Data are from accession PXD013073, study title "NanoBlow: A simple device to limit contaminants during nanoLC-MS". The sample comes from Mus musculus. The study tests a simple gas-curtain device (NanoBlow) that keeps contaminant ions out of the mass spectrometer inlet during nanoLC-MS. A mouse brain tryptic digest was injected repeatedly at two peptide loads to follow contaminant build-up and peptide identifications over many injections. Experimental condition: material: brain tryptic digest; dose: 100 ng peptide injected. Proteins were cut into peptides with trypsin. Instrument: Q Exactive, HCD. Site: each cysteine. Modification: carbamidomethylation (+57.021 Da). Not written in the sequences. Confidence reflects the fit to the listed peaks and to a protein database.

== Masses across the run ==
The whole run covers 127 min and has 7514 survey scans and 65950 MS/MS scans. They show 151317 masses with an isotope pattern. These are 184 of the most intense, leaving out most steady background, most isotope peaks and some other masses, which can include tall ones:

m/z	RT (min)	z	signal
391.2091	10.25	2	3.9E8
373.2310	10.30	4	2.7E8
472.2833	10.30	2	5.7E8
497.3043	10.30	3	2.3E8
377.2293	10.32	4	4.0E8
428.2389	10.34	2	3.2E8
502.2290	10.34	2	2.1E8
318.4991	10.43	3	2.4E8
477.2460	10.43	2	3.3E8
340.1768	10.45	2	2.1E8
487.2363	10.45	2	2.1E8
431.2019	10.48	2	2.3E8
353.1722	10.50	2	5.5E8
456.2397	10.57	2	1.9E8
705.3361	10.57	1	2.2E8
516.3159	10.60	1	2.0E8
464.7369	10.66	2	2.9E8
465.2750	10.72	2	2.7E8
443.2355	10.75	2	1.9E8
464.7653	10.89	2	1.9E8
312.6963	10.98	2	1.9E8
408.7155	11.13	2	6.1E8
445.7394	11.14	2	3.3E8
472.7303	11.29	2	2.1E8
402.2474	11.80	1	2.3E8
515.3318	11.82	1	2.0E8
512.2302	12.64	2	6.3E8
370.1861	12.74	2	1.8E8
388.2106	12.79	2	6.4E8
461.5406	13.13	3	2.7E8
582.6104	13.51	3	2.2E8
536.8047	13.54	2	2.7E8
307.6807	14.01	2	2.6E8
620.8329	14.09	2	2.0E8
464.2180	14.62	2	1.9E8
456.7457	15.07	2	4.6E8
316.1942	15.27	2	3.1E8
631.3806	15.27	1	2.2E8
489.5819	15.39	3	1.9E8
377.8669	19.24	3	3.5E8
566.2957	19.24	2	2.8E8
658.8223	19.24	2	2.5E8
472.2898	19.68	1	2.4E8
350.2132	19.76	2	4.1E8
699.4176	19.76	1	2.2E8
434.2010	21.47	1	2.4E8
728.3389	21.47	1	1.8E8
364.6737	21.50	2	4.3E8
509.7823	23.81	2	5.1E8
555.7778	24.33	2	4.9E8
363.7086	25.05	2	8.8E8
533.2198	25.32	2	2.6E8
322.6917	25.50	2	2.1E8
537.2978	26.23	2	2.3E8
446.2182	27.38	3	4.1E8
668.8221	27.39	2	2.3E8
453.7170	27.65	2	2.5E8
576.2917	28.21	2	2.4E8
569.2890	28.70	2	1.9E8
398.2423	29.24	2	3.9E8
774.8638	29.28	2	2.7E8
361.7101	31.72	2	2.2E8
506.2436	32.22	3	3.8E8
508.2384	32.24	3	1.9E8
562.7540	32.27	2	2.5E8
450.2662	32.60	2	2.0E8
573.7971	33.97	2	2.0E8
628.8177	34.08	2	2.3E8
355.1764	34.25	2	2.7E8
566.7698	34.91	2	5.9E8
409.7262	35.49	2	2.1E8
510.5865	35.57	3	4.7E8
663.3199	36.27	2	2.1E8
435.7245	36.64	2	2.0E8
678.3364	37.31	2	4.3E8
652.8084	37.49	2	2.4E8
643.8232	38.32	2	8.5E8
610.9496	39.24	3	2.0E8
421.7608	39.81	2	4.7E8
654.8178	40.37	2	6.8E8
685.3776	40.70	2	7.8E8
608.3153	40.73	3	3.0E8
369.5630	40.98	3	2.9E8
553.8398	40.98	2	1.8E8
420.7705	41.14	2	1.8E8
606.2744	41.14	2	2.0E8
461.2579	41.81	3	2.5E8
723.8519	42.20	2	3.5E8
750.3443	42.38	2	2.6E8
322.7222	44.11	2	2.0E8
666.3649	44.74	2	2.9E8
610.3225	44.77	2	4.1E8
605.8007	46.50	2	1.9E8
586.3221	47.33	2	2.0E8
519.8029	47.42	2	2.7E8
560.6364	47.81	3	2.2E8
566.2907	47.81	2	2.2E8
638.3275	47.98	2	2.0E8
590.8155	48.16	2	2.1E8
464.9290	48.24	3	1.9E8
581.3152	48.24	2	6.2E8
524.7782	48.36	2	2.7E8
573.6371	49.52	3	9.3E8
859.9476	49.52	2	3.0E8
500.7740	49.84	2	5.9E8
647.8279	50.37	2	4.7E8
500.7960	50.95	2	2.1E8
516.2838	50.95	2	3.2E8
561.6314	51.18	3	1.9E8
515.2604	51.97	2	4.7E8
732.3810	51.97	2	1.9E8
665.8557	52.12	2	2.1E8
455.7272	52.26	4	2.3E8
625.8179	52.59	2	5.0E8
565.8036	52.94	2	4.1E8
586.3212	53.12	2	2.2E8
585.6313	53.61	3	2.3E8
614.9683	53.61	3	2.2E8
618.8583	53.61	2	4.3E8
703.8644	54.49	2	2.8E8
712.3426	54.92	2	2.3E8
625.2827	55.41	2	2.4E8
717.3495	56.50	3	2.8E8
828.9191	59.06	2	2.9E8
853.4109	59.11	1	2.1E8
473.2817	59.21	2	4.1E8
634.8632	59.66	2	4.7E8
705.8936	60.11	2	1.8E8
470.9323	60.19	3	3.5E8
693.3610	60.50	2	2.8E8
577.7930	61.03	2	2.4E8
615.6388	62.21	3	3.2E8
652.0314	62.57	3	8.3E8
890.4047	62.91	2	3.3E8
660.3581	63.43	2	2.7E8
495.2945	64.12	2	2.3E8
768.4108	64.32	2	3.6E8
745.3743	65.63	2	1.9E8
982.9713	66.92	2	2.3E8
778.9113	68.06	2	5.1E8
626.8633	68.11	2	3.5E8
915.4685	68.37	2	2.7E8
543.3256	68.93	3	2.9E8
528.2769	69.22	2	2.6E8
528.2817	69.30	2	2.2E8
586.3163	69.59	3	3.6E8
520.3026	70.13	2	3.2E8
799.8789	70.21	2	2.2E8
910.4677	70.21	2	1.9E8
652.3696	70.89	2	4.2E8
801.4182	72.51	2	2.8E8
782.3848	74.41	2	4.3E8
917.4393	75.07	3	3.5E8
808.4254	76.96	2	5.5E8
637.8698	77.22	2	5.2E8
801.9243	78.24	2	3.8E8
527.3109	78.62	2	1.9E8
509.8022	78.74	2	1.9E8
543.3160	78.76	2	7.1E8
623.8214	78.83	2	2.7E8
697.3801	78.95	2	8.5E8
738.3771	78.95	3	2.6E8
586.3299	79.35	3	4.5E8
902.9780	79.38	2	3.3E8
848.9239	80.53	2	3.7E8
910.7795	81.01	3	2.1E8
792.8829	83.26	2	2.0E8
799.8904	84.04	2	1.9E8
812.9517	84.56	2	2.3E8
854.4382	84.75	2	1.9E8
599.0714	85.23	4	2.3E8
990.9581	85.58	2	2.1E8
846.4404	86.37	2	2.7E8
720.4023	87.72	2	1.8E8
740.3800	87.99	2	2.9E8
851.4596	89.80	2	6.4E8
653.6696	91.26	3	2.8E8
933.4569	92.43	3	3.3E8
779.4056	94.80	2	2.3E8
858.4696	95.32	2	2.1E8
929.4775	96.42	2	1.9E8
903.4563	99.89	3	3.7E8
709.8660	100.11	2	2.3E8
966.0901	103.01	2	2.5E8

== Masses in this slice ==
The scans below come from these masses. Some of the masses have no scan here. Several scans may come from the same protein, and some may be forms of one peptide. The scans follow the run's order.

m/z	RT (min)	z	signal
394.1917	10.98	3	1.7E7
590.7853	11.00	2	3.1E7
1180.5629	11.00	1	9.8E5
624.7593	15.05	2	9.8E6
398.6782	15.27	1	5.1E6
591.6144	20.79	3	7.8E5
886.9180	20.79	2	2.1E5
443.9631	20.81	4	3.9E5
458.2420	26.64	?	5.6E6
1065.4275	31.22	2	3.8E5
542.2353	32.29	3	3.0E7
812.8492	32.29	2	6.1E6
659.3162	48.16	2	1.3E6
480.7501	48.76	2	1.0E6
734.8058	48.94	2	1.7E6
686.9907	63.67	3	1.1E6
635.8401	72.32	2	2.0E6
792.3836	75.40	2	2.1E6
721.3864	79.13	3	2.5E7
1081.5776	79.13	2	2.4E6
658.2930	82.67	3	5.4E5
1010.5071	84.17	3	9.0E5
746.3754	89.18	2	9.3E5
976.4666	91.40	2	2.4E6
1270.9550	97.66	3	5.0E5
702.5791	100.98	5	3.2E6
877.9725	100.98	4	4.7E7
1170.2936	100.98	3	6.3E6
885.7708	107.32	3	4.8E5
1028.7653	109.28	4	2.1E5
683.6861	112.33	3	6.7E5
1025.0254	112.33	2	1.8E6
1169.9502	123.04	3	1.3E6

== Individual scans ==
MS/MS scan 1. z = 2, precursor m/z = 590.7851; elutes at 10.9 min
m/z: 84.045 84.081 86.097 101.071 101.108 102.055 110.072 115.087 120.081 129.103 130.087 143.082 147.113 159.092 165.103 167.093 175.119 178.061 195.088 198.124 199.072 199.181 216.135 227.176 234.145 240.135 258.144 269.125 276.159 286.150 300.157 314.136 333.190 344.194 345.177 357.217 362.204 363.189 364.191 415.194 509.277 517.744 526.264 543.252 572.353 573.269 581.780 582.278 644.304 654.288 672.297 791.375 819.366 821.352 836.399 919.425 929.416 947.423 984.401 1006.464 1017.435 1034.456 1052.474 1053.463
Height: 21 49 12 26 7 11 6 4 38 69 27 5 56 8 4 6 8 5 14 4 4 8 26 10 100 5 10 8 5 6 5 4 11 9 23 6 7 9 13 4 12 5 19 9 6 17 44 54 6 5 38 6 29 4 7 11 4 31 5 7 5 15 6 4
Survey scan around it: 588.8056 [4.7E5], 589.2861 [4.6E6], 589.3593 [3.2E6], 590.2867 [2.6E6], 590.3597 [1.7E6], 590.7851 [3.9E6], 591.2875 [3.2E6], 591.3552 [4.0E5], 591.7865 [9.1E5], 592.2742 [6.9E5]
Putative peptide: EREQEFQSK
Est. probability: 0.99
Protein: V-type proton ATPase subunit G 2 (Atp6v1g2, Q9WTT4)
Peak annotations: y1 147.113; y2 234.145; y3 362.204; y4 509.277; y8²⁺ 526.264; b2 286.150; b3 415.194; b4 543.252; b5 672.297; b6 819.366; b7 947.423; b8 1034.456; y1-H2O 129.103; y1-NH3 130.087; y2-H2O 216.135; y3-H2O 344.194; y3-NH3 345.177; y8-NH3²⁺ 517.744; b2-NH3 269.125; b5-H2O 654.288; b7-H2O 929.416; b8-NH3 1017.435; a1 102.055; a5 644.304; a6 791.375; a7 919.425; a8 1006.464; precursor-H2O²⁺ 581.780; imm(E-H2O) 84.045; imm(K-NH3) 84.081; imm(Q) 101.071; imm(K) 101.108; imm(F) 120.081; precursor-H2O²⁺+i 582.278

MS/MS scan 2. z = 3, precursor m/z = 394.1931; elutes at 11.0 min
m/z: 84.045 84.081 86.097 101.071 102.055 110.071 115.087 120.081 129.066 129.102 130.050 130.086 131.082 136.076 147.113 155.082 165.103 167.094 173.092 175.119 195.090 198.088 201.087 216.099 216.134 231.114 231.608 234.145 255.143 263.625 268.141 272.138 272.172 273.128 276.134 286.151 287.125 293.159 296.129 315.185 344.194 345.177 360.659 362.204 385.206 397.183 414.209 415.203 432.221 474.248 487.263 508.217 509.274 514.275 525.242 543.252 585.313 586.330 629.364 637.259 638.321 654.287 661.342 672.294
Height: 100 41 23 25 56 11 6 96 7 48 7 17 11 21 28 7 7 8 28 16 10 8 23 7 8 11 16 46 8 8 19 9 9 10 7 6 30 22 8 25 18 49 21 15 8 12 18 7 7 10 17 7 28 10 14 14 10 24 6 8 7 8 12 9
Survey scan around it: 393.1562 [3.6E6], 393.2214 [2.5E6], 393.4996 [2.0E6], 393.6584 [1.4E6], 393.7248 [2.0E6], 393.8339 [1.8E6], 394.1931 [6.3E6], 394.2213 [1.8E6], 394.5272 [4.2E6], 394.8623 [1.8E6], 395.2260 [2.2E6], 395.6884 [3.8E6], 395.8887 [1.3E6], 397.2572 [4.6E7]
The same neutral mass as scan 1, in a different charge state and at about the same time. Recurring here: that scan's b2, b4, b5, y1, y2, y3 and y4.
Putative peptide: EREQEFQSK
Est. probability: 0.99
Protein: V-type proton ATPase subunit G 2 (Atp6v1g2, Q9WTT4)
Peak annotations: y1 147.113; y2 234.145; y3 362.204; y4 509.274; y4²⁺ 255.143; y5 638.321; b2 286.151; b4 543.252; b5 672.294; y1-H2O 129.102; y1-NH3 130.086; y2-H2O 216.134; y3-H2O 344.194; y3-NH3 345.177; y3-NH3²⁺ 173.092; b2-H2O 268.141; b3-H2O 397.183; b4-H2O 525.242; b5-H2O 654.287; a1 102.055; int QS-H2O 198.088; int QS 216.099; int FQ 276.134; int REQ 414.209; imm(E-H2O) 84.045; imm(K-NH3) 84.081; imm(Q) 101.071; imm(F) 120.081

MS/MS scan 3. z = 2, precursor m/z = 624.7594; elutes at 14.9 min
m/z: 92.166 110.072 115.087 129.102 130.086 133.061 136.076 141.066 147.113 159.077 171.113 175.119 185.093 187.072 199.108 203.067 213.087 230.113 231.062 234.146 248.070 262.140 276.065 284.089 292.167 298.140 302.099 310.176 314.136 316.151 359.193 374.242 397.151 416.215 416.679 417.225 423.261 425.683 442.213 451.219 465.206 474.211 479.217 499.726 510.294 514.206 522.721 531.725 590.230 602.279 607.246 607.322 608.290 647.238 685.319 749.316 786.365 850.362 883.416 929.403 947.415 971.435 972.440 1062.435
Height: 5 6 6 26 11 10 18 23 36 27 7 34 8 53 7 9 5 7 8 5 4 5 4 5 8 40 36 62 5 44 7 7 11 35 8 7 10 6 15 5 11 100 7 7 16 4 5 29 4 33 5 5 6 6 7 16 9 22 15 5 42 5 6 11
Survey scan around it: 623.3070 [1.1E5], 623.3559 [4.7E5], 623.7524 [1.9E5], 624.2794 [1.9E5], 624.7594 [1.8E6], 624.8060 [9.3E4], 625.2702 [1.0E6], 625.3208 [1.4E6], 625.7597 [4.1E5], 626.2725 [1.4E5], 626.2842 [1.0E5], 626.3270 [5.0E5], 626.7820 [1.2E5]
Putative peptide: ADDPTM(+15.99)GEGPDK
Est. probability: 0.99
Protein: Syntaxin-binding protein 1 (Stxbp1, O08599)
Peak annotations: y1 147.113; y2 262.140; y3 359.193; y4 416.215; y6 602.279; y7 749.316; y8 850.362; y8²⁺ 425.683; y9 947.415; y9²⁺ 474.211; y10 1062.435; y10²⁺ 531.725; b2 187.072; b3 302.099; b6 647.238; y1-H2O 129.102; y1-NH3 130.086; y7-CH4SO 685.319; y8-CH4SO 786.365; y8-H2O²⁺ 416.679; y9-CH4SO 883.416; y9-H2O 929.403; y9-CH4SO²⁺ 442.213; y9-H2O²⁺ 465.206; y10-CH4SO²⁺ 499.726; y10-H2O²⁺ 522.721; b3-H2O 284.089; a2 159.077; int PT-CO 171.113; int DP-CO 185.093; int PT 199.108; int DD-CO 203.067; int DP 213.087; int DD 231.062; int DPT 314.136

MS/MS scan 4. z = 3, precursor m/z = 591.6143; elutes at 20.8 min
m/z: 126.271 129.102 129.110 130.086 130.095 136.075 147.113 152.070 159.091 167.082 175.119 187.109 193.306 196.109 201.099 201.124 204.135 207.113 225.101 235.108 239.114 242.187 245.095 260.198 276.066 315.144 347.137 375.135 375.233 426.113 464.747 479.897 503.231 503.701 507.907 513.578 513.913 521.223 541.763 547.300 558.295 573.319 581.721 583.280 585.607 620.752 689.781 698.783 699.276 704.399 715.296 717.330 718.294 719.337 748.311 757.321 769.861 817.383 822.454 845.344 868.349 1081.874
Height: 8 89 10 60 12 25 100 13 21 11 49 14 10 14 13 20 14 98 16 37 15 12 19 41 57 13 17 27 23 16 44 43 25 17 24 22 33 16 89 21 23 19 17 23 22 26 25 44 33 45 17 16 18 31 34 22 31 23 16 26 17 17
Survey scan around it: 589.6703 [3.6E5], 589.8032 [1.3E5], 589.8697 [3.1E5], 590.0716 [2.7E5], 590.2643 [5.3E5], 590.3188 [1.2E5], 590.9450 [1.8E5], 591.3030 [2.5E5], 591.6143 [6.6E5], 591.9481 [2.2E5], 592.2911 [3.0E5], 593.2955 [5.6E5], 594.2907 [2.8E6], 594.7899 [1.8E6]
Putative peptide: SFTHEQDSHGNSSVIK
Est. probability: 0.90
Protein: BTB/POZ domain-containing protein 8 (Btbd8, D3YUB6)
Peak annotations: y1 147.113; y2 260.198; y7 704.399; y9²⁺ 464.747; y13²⁺ 719.337; y13³⁺ 479.897; y14²⁺ 769.861; y14³⁺ 513.578; b2 235.108; b7 845.344; b11²⁺ 620.752; b14²⁺ 757.321; y1-H2O 129.102; y1-NH3 130.086; y2-H2O 242.187; b13-H2O²⁺ 698.783; b13-NH3²⁺ 699.276; b14-H2O²⁺ 748.311; a2 207.113; precursor-H2O³⁺ 585.607; y14³⁺+i 513.913

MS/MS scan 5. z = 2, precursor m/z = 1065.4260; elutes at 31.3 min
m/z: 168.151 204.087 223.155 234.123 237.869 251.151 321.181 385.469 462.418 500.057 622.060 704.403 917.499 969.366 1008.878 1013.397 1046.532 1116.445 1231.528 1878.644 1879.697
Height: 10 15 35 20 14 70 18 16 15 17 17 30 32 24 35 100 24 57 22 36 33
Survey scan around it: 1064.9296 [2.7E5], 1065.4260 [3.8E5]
Putative peptide: LHGEGCEDAFPCSSTCSSK via the M+1 peak
Est. probability: 0.90
Protein: Inositol polyphosphate-4-phosphatase type I A (Inpp4a, Q9EPW0)
Peak annotations: y3 321.181; y9 1013.397; y11 1231.528; b2 251.151; b9 969.366; b10 1116.445; a2 223.155

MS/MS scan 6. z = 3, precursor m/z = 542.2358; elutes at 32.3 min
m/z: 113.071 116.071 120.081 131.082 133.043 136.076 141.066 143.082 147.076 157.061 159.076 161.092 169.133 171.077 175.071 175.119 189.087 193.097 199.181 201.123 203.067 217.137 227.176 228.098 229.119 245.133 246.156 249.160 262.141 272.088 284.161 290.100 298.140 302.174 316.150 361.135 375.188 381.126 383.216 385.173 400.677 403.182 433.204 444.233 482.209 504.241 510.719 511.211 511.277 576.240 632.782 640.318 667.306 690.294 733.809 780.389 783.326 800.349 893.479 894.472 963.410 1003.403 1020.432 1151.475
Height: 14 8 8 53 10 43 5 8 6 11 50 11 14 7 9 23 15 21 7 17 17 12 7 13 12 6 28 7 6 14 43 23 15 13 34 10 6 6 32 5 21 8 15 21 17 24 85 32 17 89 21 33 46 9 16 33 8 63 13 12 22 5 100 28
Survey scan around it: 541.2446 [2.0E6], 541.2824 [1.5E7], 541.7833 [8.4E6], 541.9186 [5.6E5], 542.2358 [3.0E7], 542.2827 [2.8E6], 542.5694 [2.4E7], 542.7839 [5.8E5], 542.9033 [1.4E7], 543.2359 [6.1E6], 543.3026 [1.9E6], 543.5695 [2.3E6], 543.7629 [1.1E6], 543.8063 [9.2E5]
Putative peptide: ASSDLMGYCEQHAR
Est. probability: 0.99
Protein: Guanine nucleotide-binding protein G(I)/G(S)/G(O) subunit gamma-7 (Gng7, Q61016)
Peak annotations: y1 175.119; y2 246.156; y3 383.216; y4 511.277; y5 640.318; y6 800.349; y6²⁺ 400.677; y7 963.410; y7²⁺ 482.209; y8 1020.432; y8²⁺ 510.719; y9 1151.475; y9²⁺ 576.240; y10²⁺ 632.782; y11²⁺ 690.294; y12²⁺ 733.809; b2 159.076; b4 361.135; y6-NH3 783.326; y8-NH3 1003.403; b2-H2O 141.066; b3-H2O 228.098; a2 131.082; int SS-CO 147.076; int SS-H2O 157.061; int SS 175.071; int DL-CO 201.123; int SD 203.067; int LM-CO 217.137; int DL 229.119; int LM 245.133; int SSD-H2O 272.088; int SSD 290.100; int SDL-H2O 298.140; int SDL 316.150; int GYC 381.126; int SSDL 403.182; imm(C(cam)) 133.043; imm(Y) 136.076
Probably mixed in: STILYAGNDK, 2+, precursor 541.28. Ions: b2 189.087; y2 262.141; b3 302.174; y4 433.204; y5 504.241; y6 667.306; y7 780.389; y8 893.479

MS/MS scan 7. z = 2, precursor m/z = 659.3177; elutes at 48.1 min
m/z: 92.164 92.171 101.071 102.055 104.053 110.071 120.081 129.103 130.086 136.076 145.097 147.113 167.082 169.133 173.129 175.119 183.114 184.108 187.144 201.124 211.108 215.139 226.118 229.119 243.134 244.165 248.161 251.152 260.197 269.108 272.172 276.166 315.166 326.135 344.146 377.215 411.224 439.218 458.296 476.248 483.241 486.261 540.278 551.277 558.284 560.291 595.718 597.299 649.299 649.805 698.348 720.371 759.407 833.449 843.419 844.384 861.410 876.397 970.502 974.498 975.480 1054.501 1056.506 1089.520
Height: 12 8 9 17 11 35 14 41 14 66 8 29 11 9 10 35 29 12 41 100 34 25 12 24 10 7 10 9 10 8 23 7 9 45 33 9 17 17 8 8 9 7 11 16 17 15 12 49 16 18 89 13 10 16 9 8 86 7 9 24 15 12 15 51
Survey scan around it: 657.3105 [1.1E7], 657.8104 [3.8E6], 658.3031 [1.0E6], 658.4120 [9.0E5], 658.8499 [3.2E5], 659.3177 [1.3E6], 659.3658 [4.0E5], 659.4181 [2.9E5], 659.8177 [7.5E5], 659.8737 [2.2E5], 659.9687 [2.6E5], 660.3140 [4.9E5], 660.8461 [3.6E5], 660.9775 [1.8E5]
Putative peptide: EVDLYTGYTTR
Est. probability: 0.99
Protein: cAMP and cAMP-inhibited cGMP 3',5'-cyclic phosphodiesterase 10A (Pde10a, Q8CA95)
Peak annotations: y1 175.119; y2 276.166; y3 377.215; y4 540.278; y5 597.299; y6 698.348; y7 861.410; y8 974.498; y9 1089.520; b2 229.119; b3 344.146; y7-NH3 844.384; b2-H2O 211.108; b3-H2O 326.135; b4-H2O 439.218; a1 102.055; a2 201.124; imm(Y) 136.076

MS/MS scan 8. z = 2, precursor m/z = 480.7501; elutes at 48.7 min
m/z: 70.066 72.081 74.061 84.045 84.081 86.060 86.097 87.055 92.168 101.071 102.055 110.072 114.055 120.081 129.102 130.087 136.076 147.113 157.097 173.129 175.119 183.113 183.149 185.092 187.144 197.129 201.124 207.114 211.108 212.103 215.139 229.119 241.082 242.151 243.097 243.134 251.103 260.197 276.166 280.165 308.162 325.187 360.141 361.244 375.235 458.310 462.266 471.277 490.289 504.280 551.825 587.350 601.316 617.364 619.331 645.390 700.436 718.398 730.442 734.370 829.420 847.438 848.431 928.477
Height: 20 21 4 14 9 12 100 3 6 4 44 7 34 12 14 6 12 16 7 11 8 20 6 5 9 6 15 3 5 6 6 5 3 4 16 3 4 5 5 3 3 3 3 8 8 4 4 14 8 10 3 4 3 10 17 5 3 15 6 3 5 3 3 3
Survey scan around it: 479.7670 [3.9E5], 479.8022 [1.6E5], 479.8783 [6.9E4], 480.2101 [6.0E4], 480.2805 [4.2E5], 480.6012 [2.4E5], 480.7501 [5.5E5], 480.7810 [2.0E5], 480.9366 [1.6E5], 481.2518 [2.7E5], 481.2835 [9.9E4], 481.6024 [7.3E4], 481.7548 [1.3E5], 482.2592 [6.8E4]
Putative peptide: (+42.01)-AEVEETLK
Est. probability: 0.99
Protein: Dynein light chain roadblock-type 1 (Dynlrb1, P62627)
Peak annotations: y1 147.113; y2 260.197; y3 361.244; y4 490.289; y5 619.331; y6 718.398; y7 847.438; b1 114.055; b2 243.097; y1-H2O 129.102; y1-NH3 130.087; y5-H2O 601.316; y7-H2O 829.420; a1 86.060; int TL-CO 187.144; int TL-H2O 197.129; int EV-CO 201.124; int EV-H2O 211.108; int TL 215.139; int EV 229.119; int EET 360.141; imm(V) 72.081; imm(T) 74.061; imm(E-H2O) 84.045; imm(K-NH3) 84.081; imm(L/I) 86.097; imm(E) 102.055

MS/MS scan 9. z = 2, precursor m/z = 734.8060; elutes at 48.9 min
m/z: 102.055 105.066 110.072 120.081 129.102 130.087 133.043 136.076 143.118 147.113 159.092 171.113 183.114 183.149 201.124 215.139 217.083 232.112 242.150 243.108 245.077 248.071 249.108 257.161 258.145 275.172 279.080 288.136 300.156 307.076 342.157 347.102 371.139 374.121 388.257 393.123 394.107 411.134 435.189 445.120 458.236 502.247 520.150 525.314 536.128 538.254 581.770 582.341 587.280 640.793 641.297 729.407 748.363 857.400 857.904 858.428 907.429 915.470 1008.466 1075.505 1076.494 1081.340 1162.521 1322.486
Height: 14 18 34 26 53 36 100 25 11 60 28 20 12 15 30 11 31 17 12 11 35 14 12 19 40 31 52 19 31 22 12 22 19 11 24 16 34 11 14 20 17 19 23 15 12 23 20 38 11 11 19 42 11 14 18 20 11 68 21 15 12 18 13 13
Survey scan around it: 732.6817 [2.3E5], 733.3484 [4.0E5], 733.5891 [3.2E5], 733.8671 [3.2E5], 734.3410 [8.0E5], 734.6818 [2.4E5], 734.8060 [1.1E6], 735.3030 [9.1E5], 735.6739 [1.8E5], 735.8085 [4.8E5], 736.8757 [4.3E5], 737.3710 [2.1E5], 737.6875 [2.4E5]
Putative peptide: DEESPYAASLYHS
Est. probability: 0.90
Protein: LysM and putative peptidoglycan-binding domain-containing protein 2 (Lysmd2, Q9D7V2)
Peak annotations: y2 243.108; y7 748.363; y9 1008.466; b2 245.077; b3 374.121; a2 217.083; imm(E) 102.055; imm(H) 110.072; imm(Y) 136.076

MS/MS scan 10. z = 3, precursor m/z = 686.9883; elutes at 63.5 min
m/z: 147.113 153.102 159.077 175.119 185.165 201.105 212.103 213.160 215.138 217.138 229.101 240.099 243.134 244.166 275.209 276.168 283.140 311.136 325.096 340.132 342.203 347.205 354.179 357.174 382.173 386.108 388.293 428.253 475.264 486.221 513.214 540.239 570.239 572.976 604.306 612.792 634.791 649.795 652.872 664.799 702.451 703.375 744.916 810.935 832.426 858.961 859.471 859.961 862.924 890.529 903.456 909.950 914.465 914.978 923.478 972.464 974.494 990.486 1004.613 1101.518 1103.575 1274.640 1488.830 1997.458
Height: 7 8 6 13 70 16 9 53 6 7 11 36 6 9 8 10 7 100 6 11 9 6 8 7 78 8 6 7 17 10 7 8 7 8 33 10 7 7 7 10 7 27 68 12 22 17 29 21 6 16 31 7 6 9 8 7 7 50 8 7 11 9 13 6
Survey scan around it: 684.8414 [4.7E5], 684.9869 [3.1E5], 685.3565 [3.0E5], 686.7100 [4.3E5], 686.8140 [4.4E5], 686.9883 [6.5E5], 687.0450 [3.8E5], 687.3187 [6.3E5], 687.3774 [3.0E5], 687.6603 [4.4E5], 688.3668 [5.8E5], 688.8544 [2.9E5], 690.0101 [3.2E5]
Putative peptide: (-17.03)-QQAAMGSQGNLSAEVEQATR
Est. probability: 0.99
Protein: V-type proton ATPase subunit G 2 (Atp6v1g2, Q9WTT4)
Peak annotations: y1 175.119; y2 276.168; y3 347.205; y4 475.264; y5 604.306; y6 703.375; y7 832.426; y8 903.456; y9 990.486; y10 1103.575; y12 1274.640; b2 240.099; b3 311.136; b4 382.173; b5 513.214; b6 570.239; a2 212.103; a3 283.140; a4 354.179; int SA 159.077; int EVEQ 486.221

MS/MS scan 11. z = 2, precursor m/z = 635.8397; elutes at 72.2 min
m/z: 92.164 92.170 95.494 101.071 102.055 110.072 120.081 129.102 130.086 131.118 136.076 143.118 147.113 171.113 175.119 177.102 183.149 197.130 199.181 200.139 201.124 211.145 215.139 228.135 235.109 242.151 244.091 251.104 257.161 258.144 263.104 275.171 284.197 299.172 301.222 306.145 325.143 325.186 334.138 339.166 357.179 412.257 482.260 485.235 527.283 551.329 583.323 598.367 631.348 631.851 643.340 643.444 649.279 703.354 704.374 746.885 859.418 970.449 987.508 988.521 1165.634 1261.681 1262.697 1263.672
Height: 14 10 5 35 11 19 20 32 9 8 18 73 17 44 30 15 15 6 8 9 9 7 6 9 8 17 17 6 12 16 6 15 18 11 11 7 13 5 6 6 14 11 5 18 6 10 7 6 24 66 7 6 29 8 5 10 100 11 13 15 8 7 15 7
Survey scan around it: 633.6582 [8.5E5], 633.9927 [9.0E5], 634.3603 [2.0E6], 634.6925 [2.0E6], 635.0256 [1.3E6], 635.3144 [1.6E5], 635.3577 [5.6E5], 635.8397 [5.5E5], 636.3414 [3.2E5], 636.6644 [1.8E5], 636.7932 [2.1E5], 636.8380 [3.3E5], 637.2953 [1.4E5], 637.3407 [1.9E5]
Putative peptide: LGIQPIPMMDR
Est. probability: 0.99
Protein: cAMP and cAMP-inhibited cGMP 3',5'-cyclic phosphodiesterase 10A (Pde10a, Q8CA95)
Peak annotations: y1 175.119; y5 649.279; y5²⁺ 325.143; y7 859.418; b2 171.113; b3 284.197; b4 412.257; y8-NH3 970.449; y8-H2O²⁺ 485.235; a2 143.118; int GIQ 299.172; imm(Q) 101.071

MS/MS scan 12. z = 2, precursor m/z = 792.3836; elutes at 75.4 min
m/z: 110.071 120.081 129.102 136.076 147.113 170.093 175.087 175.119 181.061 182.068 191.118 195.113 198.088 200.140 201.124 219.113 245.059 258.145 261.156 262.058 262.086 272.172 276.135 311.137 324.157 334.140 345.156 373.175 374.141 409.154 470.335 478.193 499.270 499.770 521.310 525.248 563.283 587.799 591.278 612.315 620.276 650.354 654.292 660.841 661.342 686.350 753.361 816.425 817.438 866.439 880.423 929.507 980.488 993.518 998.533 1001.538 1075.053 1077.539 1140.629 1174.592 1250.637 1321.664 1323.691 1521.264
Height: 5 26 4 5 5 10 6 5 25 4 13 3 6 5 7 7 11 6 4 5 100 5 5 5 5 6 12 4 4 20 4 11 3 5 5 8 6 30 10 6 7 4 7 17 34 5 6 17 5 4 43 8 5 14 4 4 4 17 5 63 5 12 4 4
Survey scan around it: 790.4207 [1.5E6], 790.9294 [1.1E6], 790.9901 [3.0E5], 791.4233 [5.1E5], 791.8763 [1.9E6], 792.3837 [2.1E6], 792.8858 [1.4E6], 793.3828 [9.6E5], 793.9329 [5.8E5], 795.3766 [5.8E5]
Putative peptide: NM(+15.99)FPPNLVEACFK via the M+1 peak
Est. probability: 0.90
Protein: Excitatory amino acid transporter 1 (Slc1a3, P56564) (or a close relative)
Peak annotations: y1 147.113; y4 525.248; y5 654.292; y6 753.361; y7 866.439; y8 980.488; y9 1077.539; y10 1174.592; y10²⁺ 587.799; y11 1321.664; b2 262.086; b3 409.154; y1-H2O 129.102; b2-CH4SO 198.088; b2-NH3 245.059; b3-CH4SO 345.156; int PP 195.113; int PPNLV 521.310; int PPNLVE 650.354; imm(F) 120.081
Probably mixed in: AFDSGIIPM(+15.99)EFVNK, 2+, precursor 792.39. Ions: b2 219.113; y2 261.156; b3 334.140; b5 478.193; b6 591.278; y7 880.423; y11 1250.637

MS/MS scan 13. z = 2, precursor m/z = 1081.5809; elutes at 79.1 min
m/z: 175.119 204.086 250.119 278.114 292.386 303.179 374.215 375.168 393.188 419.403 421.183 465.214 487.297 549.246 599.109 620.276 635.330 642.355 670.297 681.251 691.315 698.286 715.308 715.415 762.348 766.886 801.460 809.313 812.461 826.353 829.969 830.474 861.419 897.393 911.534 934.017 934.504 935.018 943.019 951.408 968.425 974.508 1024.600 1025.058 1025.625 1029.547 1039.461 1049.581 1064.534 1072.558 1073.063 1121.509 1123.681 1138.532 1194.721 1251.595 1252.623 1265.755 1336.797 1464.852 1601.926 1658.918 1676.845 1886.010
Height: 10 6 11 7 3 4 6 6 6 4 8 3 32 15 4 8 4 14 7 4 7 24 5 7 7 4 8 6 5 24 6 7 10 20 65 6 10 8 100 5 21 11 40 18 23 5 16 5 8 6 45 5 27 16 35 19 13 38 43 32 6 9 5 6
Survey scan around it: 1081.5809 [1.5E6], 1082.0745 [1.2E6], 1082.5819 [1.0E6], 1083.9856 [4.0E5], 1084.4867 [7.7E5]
Putative peptide: NYPEGHQAAAVLPVLDLAQR
Est. probability: 0.99
Protein: NADH dehydrogenase [ubiquinone] flavoprotein 2, mitochondrial (Ndufv2, Q9D6J6)
Peak annotations: y1 175.119; y2 303.179; y3 374.215; y4 487.297; y6 715.415; y8 911.534; y9 1024.600; y10 1123.681; y11 1194.721; y12 1265.755; y13 1336.797; y14 1464.852; y15 1601.926; y15²⁺ 801.460; y16 1658.918; y16²⁺ 829.969; y18²⁺ 943.019; b2 278.114; b3 375.168; b6 698.286; b7 826.353; b8 897.393; b9 968.425; b10 1039.461; b11 1138.532; b12 1251.595; y18-H2O²⁺ 934.017; y18-NH3²⁺ 934.504; b6-NH3 681.251; b7-NH3 809.313; b9-NH3 951.408; b11-NH3 1121.509; a2 250.119; a6 670.297; precursor-H2O²⁺ 1072.558; precursor-NH3²⁺ 1073.063; int PEGH 421.183; int PEGHQ 549.246; int PEGHQA 620.276; y16²⁺+i 830.474

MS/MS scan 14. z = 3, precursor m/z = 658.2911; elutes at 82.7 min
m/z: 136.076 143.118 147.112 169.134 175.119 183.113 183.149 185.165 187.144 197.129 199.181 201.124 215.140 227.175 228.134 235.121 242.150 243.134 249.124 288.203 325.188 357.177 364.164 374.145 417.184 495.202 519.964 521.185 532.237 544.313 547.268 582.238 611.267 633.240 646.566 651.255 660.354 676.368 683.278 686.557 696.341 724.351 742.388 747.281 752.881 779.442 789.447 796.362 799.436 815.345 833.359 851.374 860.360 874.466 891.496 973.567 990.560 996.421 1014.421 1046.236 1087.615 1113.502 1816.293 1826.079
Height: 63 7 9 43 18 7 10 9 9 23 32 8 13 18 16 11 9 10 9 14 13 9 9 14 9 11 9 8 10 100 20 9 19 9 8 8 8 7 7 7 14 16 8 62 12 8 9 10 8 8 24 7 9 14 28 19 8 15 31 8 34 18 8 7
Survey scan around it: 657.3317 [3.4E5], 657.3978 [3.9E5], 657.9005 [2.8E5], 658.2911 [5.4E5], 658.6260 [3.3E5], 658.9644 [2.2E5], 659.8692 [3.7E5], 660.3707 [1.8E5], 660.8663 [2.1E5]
Putative peptide: HPWDDISYVLPEHM(+15.99)SM
Est. probability: 0.75
Other candidates: HPWDDISYVLPEHMSM(+15.99) [0.10]
Protein: ATP-citrate synthase (Acly, Q91V92)
Peak annotations, taking the likeliest candidate: y4 521.185; y6 747.281; y6²⁺ 374.145; y7 860.360; b2 235.121; b5 651.255; b7 851.374; b8 1014.421; b9 1113.502; y6-CH4SO 683.278; y7-CH4SO 796.362; b5-H2O 633.240; b7-H2O 833.359; b7-H2O²⁺ 417.184; b8-H2O 996.421; int PEH 364.164; imm(Y) 136.076

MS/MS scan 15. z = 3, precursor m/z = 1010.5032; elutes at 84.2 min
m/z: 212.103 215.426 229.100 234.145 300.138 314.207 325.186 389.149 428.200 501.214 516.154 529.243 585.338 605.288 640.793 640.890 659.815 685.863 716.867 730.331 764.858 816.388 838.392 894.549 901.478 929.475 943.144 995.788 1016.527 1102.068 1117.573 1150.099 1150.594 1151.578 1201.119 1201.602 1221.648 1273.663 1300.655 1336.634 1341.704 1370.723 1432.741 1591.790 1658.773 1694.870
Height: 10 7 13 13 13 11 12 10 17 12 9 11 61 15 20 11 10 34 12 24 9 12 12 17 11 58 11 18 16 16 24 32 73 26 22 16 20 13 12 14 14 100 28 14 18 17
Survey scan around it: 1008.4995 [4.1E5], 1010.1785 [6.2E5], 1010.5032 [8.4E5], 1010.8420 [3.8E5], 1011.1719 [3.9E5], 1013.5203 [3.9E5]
Putative peptide: NSPMAQTPPCHLPN(+0.98)IPGVTSPGALIEDSK
Est. probability: 0.80
Protein: Eukaryotic translation initiation factor 4E-binding protein 2 (Eif4ebp2, P70445), if the peptide is right
Peak annotations: y2 234.145; y10 1016.527; y11 1117.573; y13 1273.663; y14 1370.723; y14²⁺ 685.863; y21²⁺ 1102.068; y22²⁺ 1150.594; y23²⁺ 1201.119; y25²⁺ 1300.655; b5 501.214; b7 730.331; int PMA 300.138; int PMAQ 428.200; int PMAQT 529.243; int PPCHL 605.288

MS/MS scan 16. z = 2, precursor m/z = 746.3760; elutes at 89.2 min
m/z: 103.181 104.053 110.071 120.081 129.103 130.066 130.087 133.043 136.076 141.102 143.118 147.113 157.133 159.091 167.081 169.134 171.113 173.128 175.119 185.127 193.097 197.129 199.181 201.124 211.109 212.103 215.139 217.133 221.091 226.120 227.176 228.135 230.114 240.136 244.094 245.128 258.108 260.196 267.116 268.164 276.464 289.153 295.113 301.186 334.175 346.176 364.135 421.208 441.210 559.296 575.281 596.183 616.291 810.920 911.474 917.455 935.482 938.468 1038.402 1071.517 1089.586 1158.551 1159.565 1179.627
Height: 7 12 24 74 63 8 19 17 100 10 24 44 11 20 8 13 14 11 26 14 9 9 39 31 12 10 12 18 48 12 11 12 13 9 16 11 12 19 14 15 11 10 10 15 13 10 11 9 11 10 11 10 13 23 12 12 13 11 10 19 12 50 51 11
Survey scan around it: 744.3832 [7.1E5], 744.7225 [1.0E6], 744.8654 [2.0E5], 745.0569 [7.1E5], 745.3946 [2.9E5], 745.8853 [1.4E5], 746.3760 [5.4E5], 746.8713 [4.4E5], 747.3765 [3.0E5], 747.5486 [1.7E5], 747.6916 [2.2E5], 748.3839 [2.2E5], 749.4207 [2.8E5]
Putative peptide: YGLSCEDFFILK
Est. probability: 0.90
Protein: N-acyl-phosphatidylethanolamine-hydrolyzing phospholipase D (Napepld, Q8BH82)
Peak annotations: y1 147.113; y2 260.196; y8 1071.517; y9 1158.551; b2 221.091; b3 334.175; b4 421.208; y1-H2O 129.103; y1-NH3 130.087; a2 193.097; imm(F) 120.081; imm(C(cam)) 133.043; imm(Y) 136.076

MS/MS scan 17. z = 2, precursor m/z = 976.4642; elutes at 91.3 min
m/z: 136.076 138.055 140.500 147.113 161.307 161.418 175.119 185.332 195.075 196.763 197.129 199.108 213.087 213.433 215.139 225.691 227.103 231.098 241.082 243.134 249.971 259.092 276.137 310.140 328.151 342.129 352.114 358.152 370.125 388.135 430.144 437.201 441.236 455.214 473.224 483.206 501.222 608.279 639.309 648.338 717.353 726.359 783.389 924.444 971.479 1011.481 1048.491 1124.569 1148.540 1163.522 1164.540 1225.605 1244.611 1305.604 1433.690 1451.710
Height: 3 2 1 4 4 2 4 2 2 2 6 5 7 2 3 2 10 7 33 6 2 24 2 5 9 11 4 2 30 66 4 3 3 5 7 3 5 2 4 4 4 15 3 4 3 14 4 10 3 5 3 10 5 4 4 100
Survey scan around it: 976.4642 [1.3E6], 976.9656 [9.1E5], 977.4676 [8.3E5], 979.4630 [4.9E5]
Putative peptide: EEEIPETISFEMLDAAK
Est. probability: 0.99
Protein: Protein FAM162A (Fam162a, Q9D6U8)
Peak annotations: y1 147.113; y6 648.338; y8 924.444; y9 1011.481; y10 1124.569; y11 1225.605; y13 1451.710; y13²⁺ 726.359; b2 259.092; b3 388.135; b4 501.222; y13-H2O 1433.690; y13-H2O²⁺ 717.353; b2-H2O 241.082; b3-H2O 370.125; b4-H2O 483.206; a2 231.098; a4 473.224; int TI-H2O 197.129; int PE-CO 199.108; int TI 215.139; int PE 227.103; int EI 243.134; int PET-H2O 310.140; int PET 328.151; int IPET 441.236

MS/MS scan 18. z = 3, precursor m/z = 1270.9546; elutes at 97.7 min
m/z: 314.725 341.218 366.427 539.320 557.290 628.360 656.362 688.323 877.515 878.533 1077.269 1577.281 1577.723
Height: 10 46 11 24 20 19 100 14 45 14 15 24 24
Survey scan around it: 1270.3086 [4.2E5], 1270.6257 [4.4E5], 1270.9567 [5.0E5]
Putative peptide: KAEEVVPPAM(+15.99)YQFSQYVCQQTGLEMPQLPTPPK via the M+3 peak
Est. probability: 0.20
Other candidates: KAEEVVPPAMYQFSQYVCQQTGLEM(+15.99)PQLPTPPK via the M+3 peak [0.15]; KAEEVVPPAM(+15.99)YQ(+0.98)FSQYVCQQTGLEMPQLPTPPK via the M+2 peak [0.05]; KAEEVVPPAM(+15.99)YQFSQYVCQQ(+0.98)TGLEMPQLPTPPK via the M+2 peak [0.05]
Protein: MICOS complex subunit MIC13 (Micos13, Q8R404), if the peptide is right
Peak annotations, taking the likeliest candidate: y3 341.218; y5 539.320; y8 877.515; b5 557.290; b6 656.362

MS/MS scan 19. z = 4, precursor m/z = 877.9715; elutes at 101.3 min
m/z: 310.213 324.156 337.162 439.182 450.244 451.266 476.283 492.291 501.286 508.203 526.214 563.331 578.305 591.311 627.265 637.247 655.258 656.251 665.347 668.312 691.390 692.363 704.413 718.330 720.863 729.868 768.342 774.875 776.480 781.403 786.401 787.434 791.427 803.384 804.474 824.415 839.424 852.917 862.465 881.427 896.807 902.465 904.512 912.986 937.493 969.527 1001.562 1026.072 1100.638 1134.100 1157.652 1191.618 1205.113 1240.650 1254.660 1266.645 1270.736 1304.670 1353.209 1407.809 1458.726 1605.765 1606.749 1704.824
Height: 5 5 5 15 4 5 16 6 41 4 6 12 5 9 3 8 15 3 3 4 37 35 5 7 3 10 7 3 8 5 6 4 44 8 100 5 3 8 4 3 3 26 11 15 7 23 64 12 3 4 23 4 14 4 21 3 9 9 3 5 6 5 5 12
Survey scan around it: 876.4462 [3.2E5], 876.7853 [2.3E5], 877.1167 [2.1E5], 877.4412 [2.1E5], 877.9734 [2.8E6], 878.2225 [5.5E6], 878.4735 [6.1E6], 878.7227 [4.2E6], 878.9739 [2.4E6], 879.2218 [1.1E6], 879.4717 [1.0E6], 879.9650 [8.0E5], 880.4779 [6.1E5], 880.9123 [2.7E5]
Putative peptide: LIQHAQIPPEDSEIITNMAHLGVPIVTDSTLR
Est. probability: 0.99
Protein: Syntaxin-binding protein 1 (Stxbp1, O08599)
Peak annotations: y4 476.283; y5 591.311; y6 692.363; y7 791.427; y8 904.512; y9 1001.562; y9²⁺ 501.286; y10 1100.638; y11 1157.652; y12 1270.736; y13 1407.809; y13²⁺ 704.413; y16²⁺ 862.465; y17²⁺ 912.986; y18²⁺ 969.527; y19²⁺ 1026.072; y21²⁺ 1134.100; y22²⁺ 1191.618; y24²⁺ 1304.670; y25²⁺ 1353.209; y25³⁺ 902.465; b4 492.291; b5 563.331; b6 691.390; b7 804.474; b8²⁺ 451.266; b12²⁺ 665.347; b13 1458.726; b13²⁺ 729.868; b14²⁺ 786.401; b22²⁺ 1205.113; b23²⁺ 1254.660; b13-H2O²⁺ 720.863; a7 776.480; int VPI 310.213; int PPE 324.156; int QHA 337.162; int PPED 439.182; int IQHA 450.244; int PPEDS 526.214; int PPEDSE 655.258

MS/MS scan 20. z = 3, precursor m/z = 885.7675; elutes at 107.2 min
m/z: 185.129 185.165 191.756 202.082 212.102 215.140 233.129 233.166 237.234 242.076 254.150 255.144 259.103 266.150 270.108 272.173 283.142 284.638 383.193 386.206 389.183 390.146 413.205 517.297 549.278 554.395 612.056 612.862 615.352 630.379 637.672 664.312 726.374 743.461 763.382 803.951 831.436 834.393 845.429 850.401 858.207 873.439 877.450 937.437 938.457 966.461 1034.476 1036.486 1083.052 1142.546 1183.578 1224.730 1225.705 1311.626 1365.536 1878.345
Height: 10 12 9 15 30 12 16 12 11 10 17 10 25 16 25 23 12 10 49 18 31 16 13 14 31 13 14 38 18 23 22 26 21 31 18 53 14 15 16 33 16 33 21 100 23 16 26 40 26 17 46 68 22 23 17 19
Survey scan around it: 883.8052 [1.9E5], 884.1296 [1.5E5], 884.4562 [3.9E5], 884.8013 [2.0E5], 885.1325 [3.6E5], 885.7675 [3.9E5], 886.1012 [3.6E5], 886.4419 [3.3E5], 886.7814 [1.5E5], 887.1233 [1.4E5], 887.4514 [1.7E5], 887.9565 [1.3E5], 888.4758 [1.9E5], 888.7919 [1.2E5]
Putative peptide: EEPVSLAFPNPYQFVSSVDYNPR
Est. probability: 0.99
Protein: Adhesion G protein-coupled receptor L1 (Adgrl1, Q80TR1)
Peak annotations: y2 272.173; y4 549.278; y5 664.312; y6 763.382; y7 850.401; y8 937.437; y9 1036.486; y10 1183.578; y11 1311.626; b7 726.374; b8 873.439; y2-NH3 255.144; y14-H2O²⁺ 834.393; int PYQ 389.183; int EPVS 413.205; int PVSLAF 615.352

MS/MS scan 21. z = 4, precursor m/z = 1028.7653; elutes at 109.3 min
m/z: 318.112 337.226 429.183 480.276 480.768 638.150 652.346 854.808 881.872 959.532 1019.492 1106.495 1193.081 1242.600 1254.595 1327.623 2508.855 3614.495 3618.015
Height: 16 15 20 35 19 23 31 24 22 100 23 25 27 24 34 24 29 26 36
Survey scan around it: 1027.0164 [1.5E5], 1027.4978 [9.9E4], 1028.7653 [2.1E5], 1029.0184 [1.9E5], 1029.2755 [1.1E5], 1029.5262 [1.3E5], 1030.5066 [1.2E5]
Putative peptide: no reliable match

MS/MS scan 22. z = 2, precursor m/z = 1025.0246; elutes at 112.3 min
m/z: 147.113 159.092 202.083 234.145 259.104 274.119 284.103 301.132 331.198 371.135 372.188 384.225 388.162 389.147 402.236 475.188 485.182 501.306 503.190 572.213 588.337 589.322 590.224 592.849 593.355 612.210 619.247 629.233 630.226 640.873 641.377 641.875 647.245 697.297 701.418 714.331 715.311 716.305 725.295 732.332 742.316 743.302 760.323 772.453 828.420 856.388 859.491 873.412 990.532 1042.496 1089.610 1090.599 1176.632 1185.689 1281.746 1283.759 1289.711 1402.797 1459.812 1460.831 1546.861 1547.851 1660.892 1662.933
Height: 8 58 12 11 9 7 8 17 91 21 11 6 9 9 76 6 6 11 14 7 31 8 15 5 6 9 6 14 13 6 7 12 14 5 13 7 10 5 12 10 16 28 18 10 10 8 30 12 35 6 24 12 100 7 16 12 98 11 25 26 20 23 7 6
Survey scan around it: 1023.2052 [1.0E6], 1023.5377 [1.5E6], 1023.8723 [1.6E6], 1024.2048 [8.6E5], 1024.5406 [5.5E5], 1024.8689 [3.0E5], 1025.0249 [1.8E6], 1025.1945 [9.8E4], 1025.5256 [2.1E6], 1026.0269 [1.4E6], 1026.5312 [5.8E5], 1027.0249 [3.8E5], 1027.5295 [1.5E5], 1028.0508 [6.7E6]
Putative peptide: DSWNSGIISVMSALSVAPSK
Est. probability: 0.99
Protein: MICOS complex subunit MIC13 (Micos13, Q8R404)
Peak annotations: y1 147.113; y2 234.145; y3 331.198; y4 402.236; y5 501.306; y6 588.337; y7 701.418; y8 772.453; y9 859.491; y10 990.532; y11 1089.610; y12 1176.632; y13 1289.711; y14 1402.797; y15 1459.812; y16 1546.861; y17 1660.892; b3 389.147; b4 503.190; b5 590.224; b6 647.245; b7 760.323; b8 873.412; y4-H2O 384.225; b3-H2O 371.135; b4-H2O 485.182; b5-H2O 572.213; b6-H2O 629.233; b6-NH3 630.226; b7-H2O 742.316; b7-NH3 743.302; b8-NH3 856.388; b10-NH3 1042.496; a6 619.247; a7 732.332; int NS 202.083; int NSG 259.104; int SW 274.119; int WN 301.132; int NSGI 372.188; int SWN 388.162; imm(W) 159.092

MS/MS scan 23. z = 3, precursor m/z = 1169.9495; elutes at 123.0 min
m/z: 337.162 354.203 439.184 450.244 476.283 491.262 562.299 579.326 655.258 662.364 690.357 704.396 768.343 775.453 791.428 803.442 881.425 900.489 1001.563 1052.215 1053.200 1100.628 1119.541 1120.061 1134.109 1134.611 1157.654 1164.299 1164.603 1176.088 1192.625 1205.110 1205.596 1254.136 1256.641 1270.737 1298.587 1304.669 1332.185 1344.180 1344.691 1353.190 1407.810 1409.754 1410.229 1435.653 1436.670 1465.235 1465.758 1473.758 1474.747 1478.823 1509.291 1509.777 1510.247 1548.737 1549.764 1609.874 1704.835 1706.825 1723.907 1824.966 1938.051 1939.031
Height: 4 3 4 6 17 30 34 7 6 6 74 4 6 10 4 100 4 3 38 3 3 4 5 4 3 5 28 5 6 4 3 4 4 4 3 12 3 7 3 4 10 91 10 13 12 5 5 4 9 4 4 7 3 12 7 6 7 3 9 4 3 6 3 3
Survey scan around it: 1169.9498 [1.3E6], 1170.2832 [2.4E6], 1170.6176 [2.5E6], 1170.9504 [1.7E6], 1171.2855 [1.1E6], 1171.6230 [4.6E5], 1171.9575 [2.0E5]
Putative peptide: LIQH(+15.99)AQIPPEDSEIITN(-17.03)MAHLGVPIVTDSTLR
Est. probability: 0.40
Protein: Syntaxin-binding protein 1 (Stxbp1, O08599), if the peptide is right
Peak annotations: y4 476.283; y7 791.428; y9 1001.563; y10 1100.628; y11 1157.654; y12 1270.737; y13 1407.810; y13²⁺ 704.396; y14 1478.823; y15 1609.874; y25²⁺ 1344.691; y27²⁺ 1465.235; b5 579.326; b20²⁺ 1119.541; b21²⁺ 1176.088; b23²⁺ 1254.136; b4-NH3 491.262; b5-NH3 562.299; b6-NH3 690.357; b7-NH3 803.442; b8-NH3 900.489; int PPED 439.184; int PPEDSE 655.258

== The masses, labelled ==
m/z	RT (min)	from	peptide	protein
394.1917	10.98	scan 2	EREQEFQSK	Atp6v1g2
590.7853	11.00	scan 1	EREQEFQSK	Atp6v1g2
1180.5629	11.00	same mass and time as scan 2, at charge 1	EREQEFQSK	Atp6v1g2
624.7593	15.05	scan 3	ADDPTM(+15.99)GEGPDK	Stxbp1
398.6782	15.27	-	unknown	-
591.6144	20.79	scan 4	SFTHEQDSHGNSSVIK	Btbd8
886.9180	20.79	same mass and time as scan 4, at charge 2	SFTHEQDSHGNSSVIK	Btbd8
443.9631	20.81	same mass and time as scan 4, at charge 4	SFTHEQDSHGNSSVIK	Btbd8
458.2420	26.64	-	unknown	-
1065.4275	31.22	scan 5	LHGEGCEDAFPCSSTCSSK via the M+1 peak	Inpp4a
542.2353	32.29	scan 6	ASSDLMGYCEQHAR	Gng7
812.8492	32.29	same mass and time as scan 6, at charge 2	ASSDLMGYCEQHAR	Gng7
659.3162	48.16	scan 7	EVDLYTGYTTR	Pde10a
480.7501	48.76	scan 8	(+42.01)-AEVEETLK	Dynlrb1
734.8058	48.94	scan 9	DEESPYAASLYHS	Lysmd2
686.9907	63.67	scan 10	(-17.03)-QQAAMGSQGNLSAEVEQATR	Atp6v1g2
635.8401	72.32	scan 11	LGIQPIPMMDR	Pde10a
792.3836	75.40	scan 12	NM(+15.99)FPPNLVEACFK via the M+1 peak	Slc1a3 (or a close relative)
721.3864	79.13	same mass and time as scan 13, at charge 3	NYPEGHQAAAVLPVLDLAQR	Ndufv2
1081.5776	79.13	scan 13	NYPEGHQAAAVLPVLDLAQR	Ndufv2
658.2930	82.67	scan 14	HPWDDISYVLPEHM(+15.99)SM (site uncertain)	Acly
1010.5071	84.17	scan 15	NSPMAQTPPCHLPN(+0.98)IPGVTSPGALIEDSK (uncertain)	Eif4ebp2, if the peptide is right
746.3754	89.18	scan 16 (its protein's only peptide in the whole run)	YGLSCEDFFILK	Napepld (rests on one peptide)
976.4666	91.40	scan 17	EEEIPETISFEMLDAAK	Fam162a
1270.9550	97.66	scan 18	KAEEVVPPAM(+15.99)YQFSQYVCQQTGLEMPQLPTPPK via the M+3 peak (only a guess)	Micos13, if the peptide is right
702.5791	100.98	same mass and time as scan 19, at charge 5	LIQHAQIPPEDSEIITNMAHLGVPIVTDSTLR	Stxbp1
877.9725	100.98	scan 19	LIQHAQIPPEDSEIITNMAHLGVPIVTDSTLR	Stxbp1
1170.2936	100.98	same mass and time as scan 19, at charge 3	LIQHAQIPPEDSEIITNMAHLGVPIVTDSTLR	Stxbp1
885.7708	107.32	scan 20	EEPVSLAFPNPYQFVSSVDYNPR	Adgrl1
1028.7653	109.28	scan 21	unknown	-
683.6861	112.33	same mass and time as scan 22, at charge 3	DSWNSGIISVMSALSVAPSK	Micos13
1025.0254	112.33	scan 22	DSWNSGIISVMSALSVAPSK	Micos13
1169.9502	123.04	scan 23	LIQH(+15.99)AQIPPEDSEIITN(-17.03)MAHLGVPIVTDSTLR (only a guess)	Stxbp1, if the peptide is right

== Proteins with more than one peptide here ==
- Scans 1, 2 and 10: 2 peptides of V-type proton ATPase subunit G 2 (Atp6v1g2, Q9WTT4). These scans cover residues 50-78 of its 118 residues.
- Scans 3 and 19: 2 peptides of Syntaxin-binding protein 1 (Stxbp1, O08599). These scans cover residues 214-225 and 426-457 of its 594 residues. Scan 23 may belong here too.
- Scans 7 and 11: 2 peptides of cAMP and cAMP-inhibited cGMP 3',5'-cyclic phosphodiesterase 10A (Pde10a, Q8CA95). These scans cover residues 359-369 and 700-710 of its 790 residues.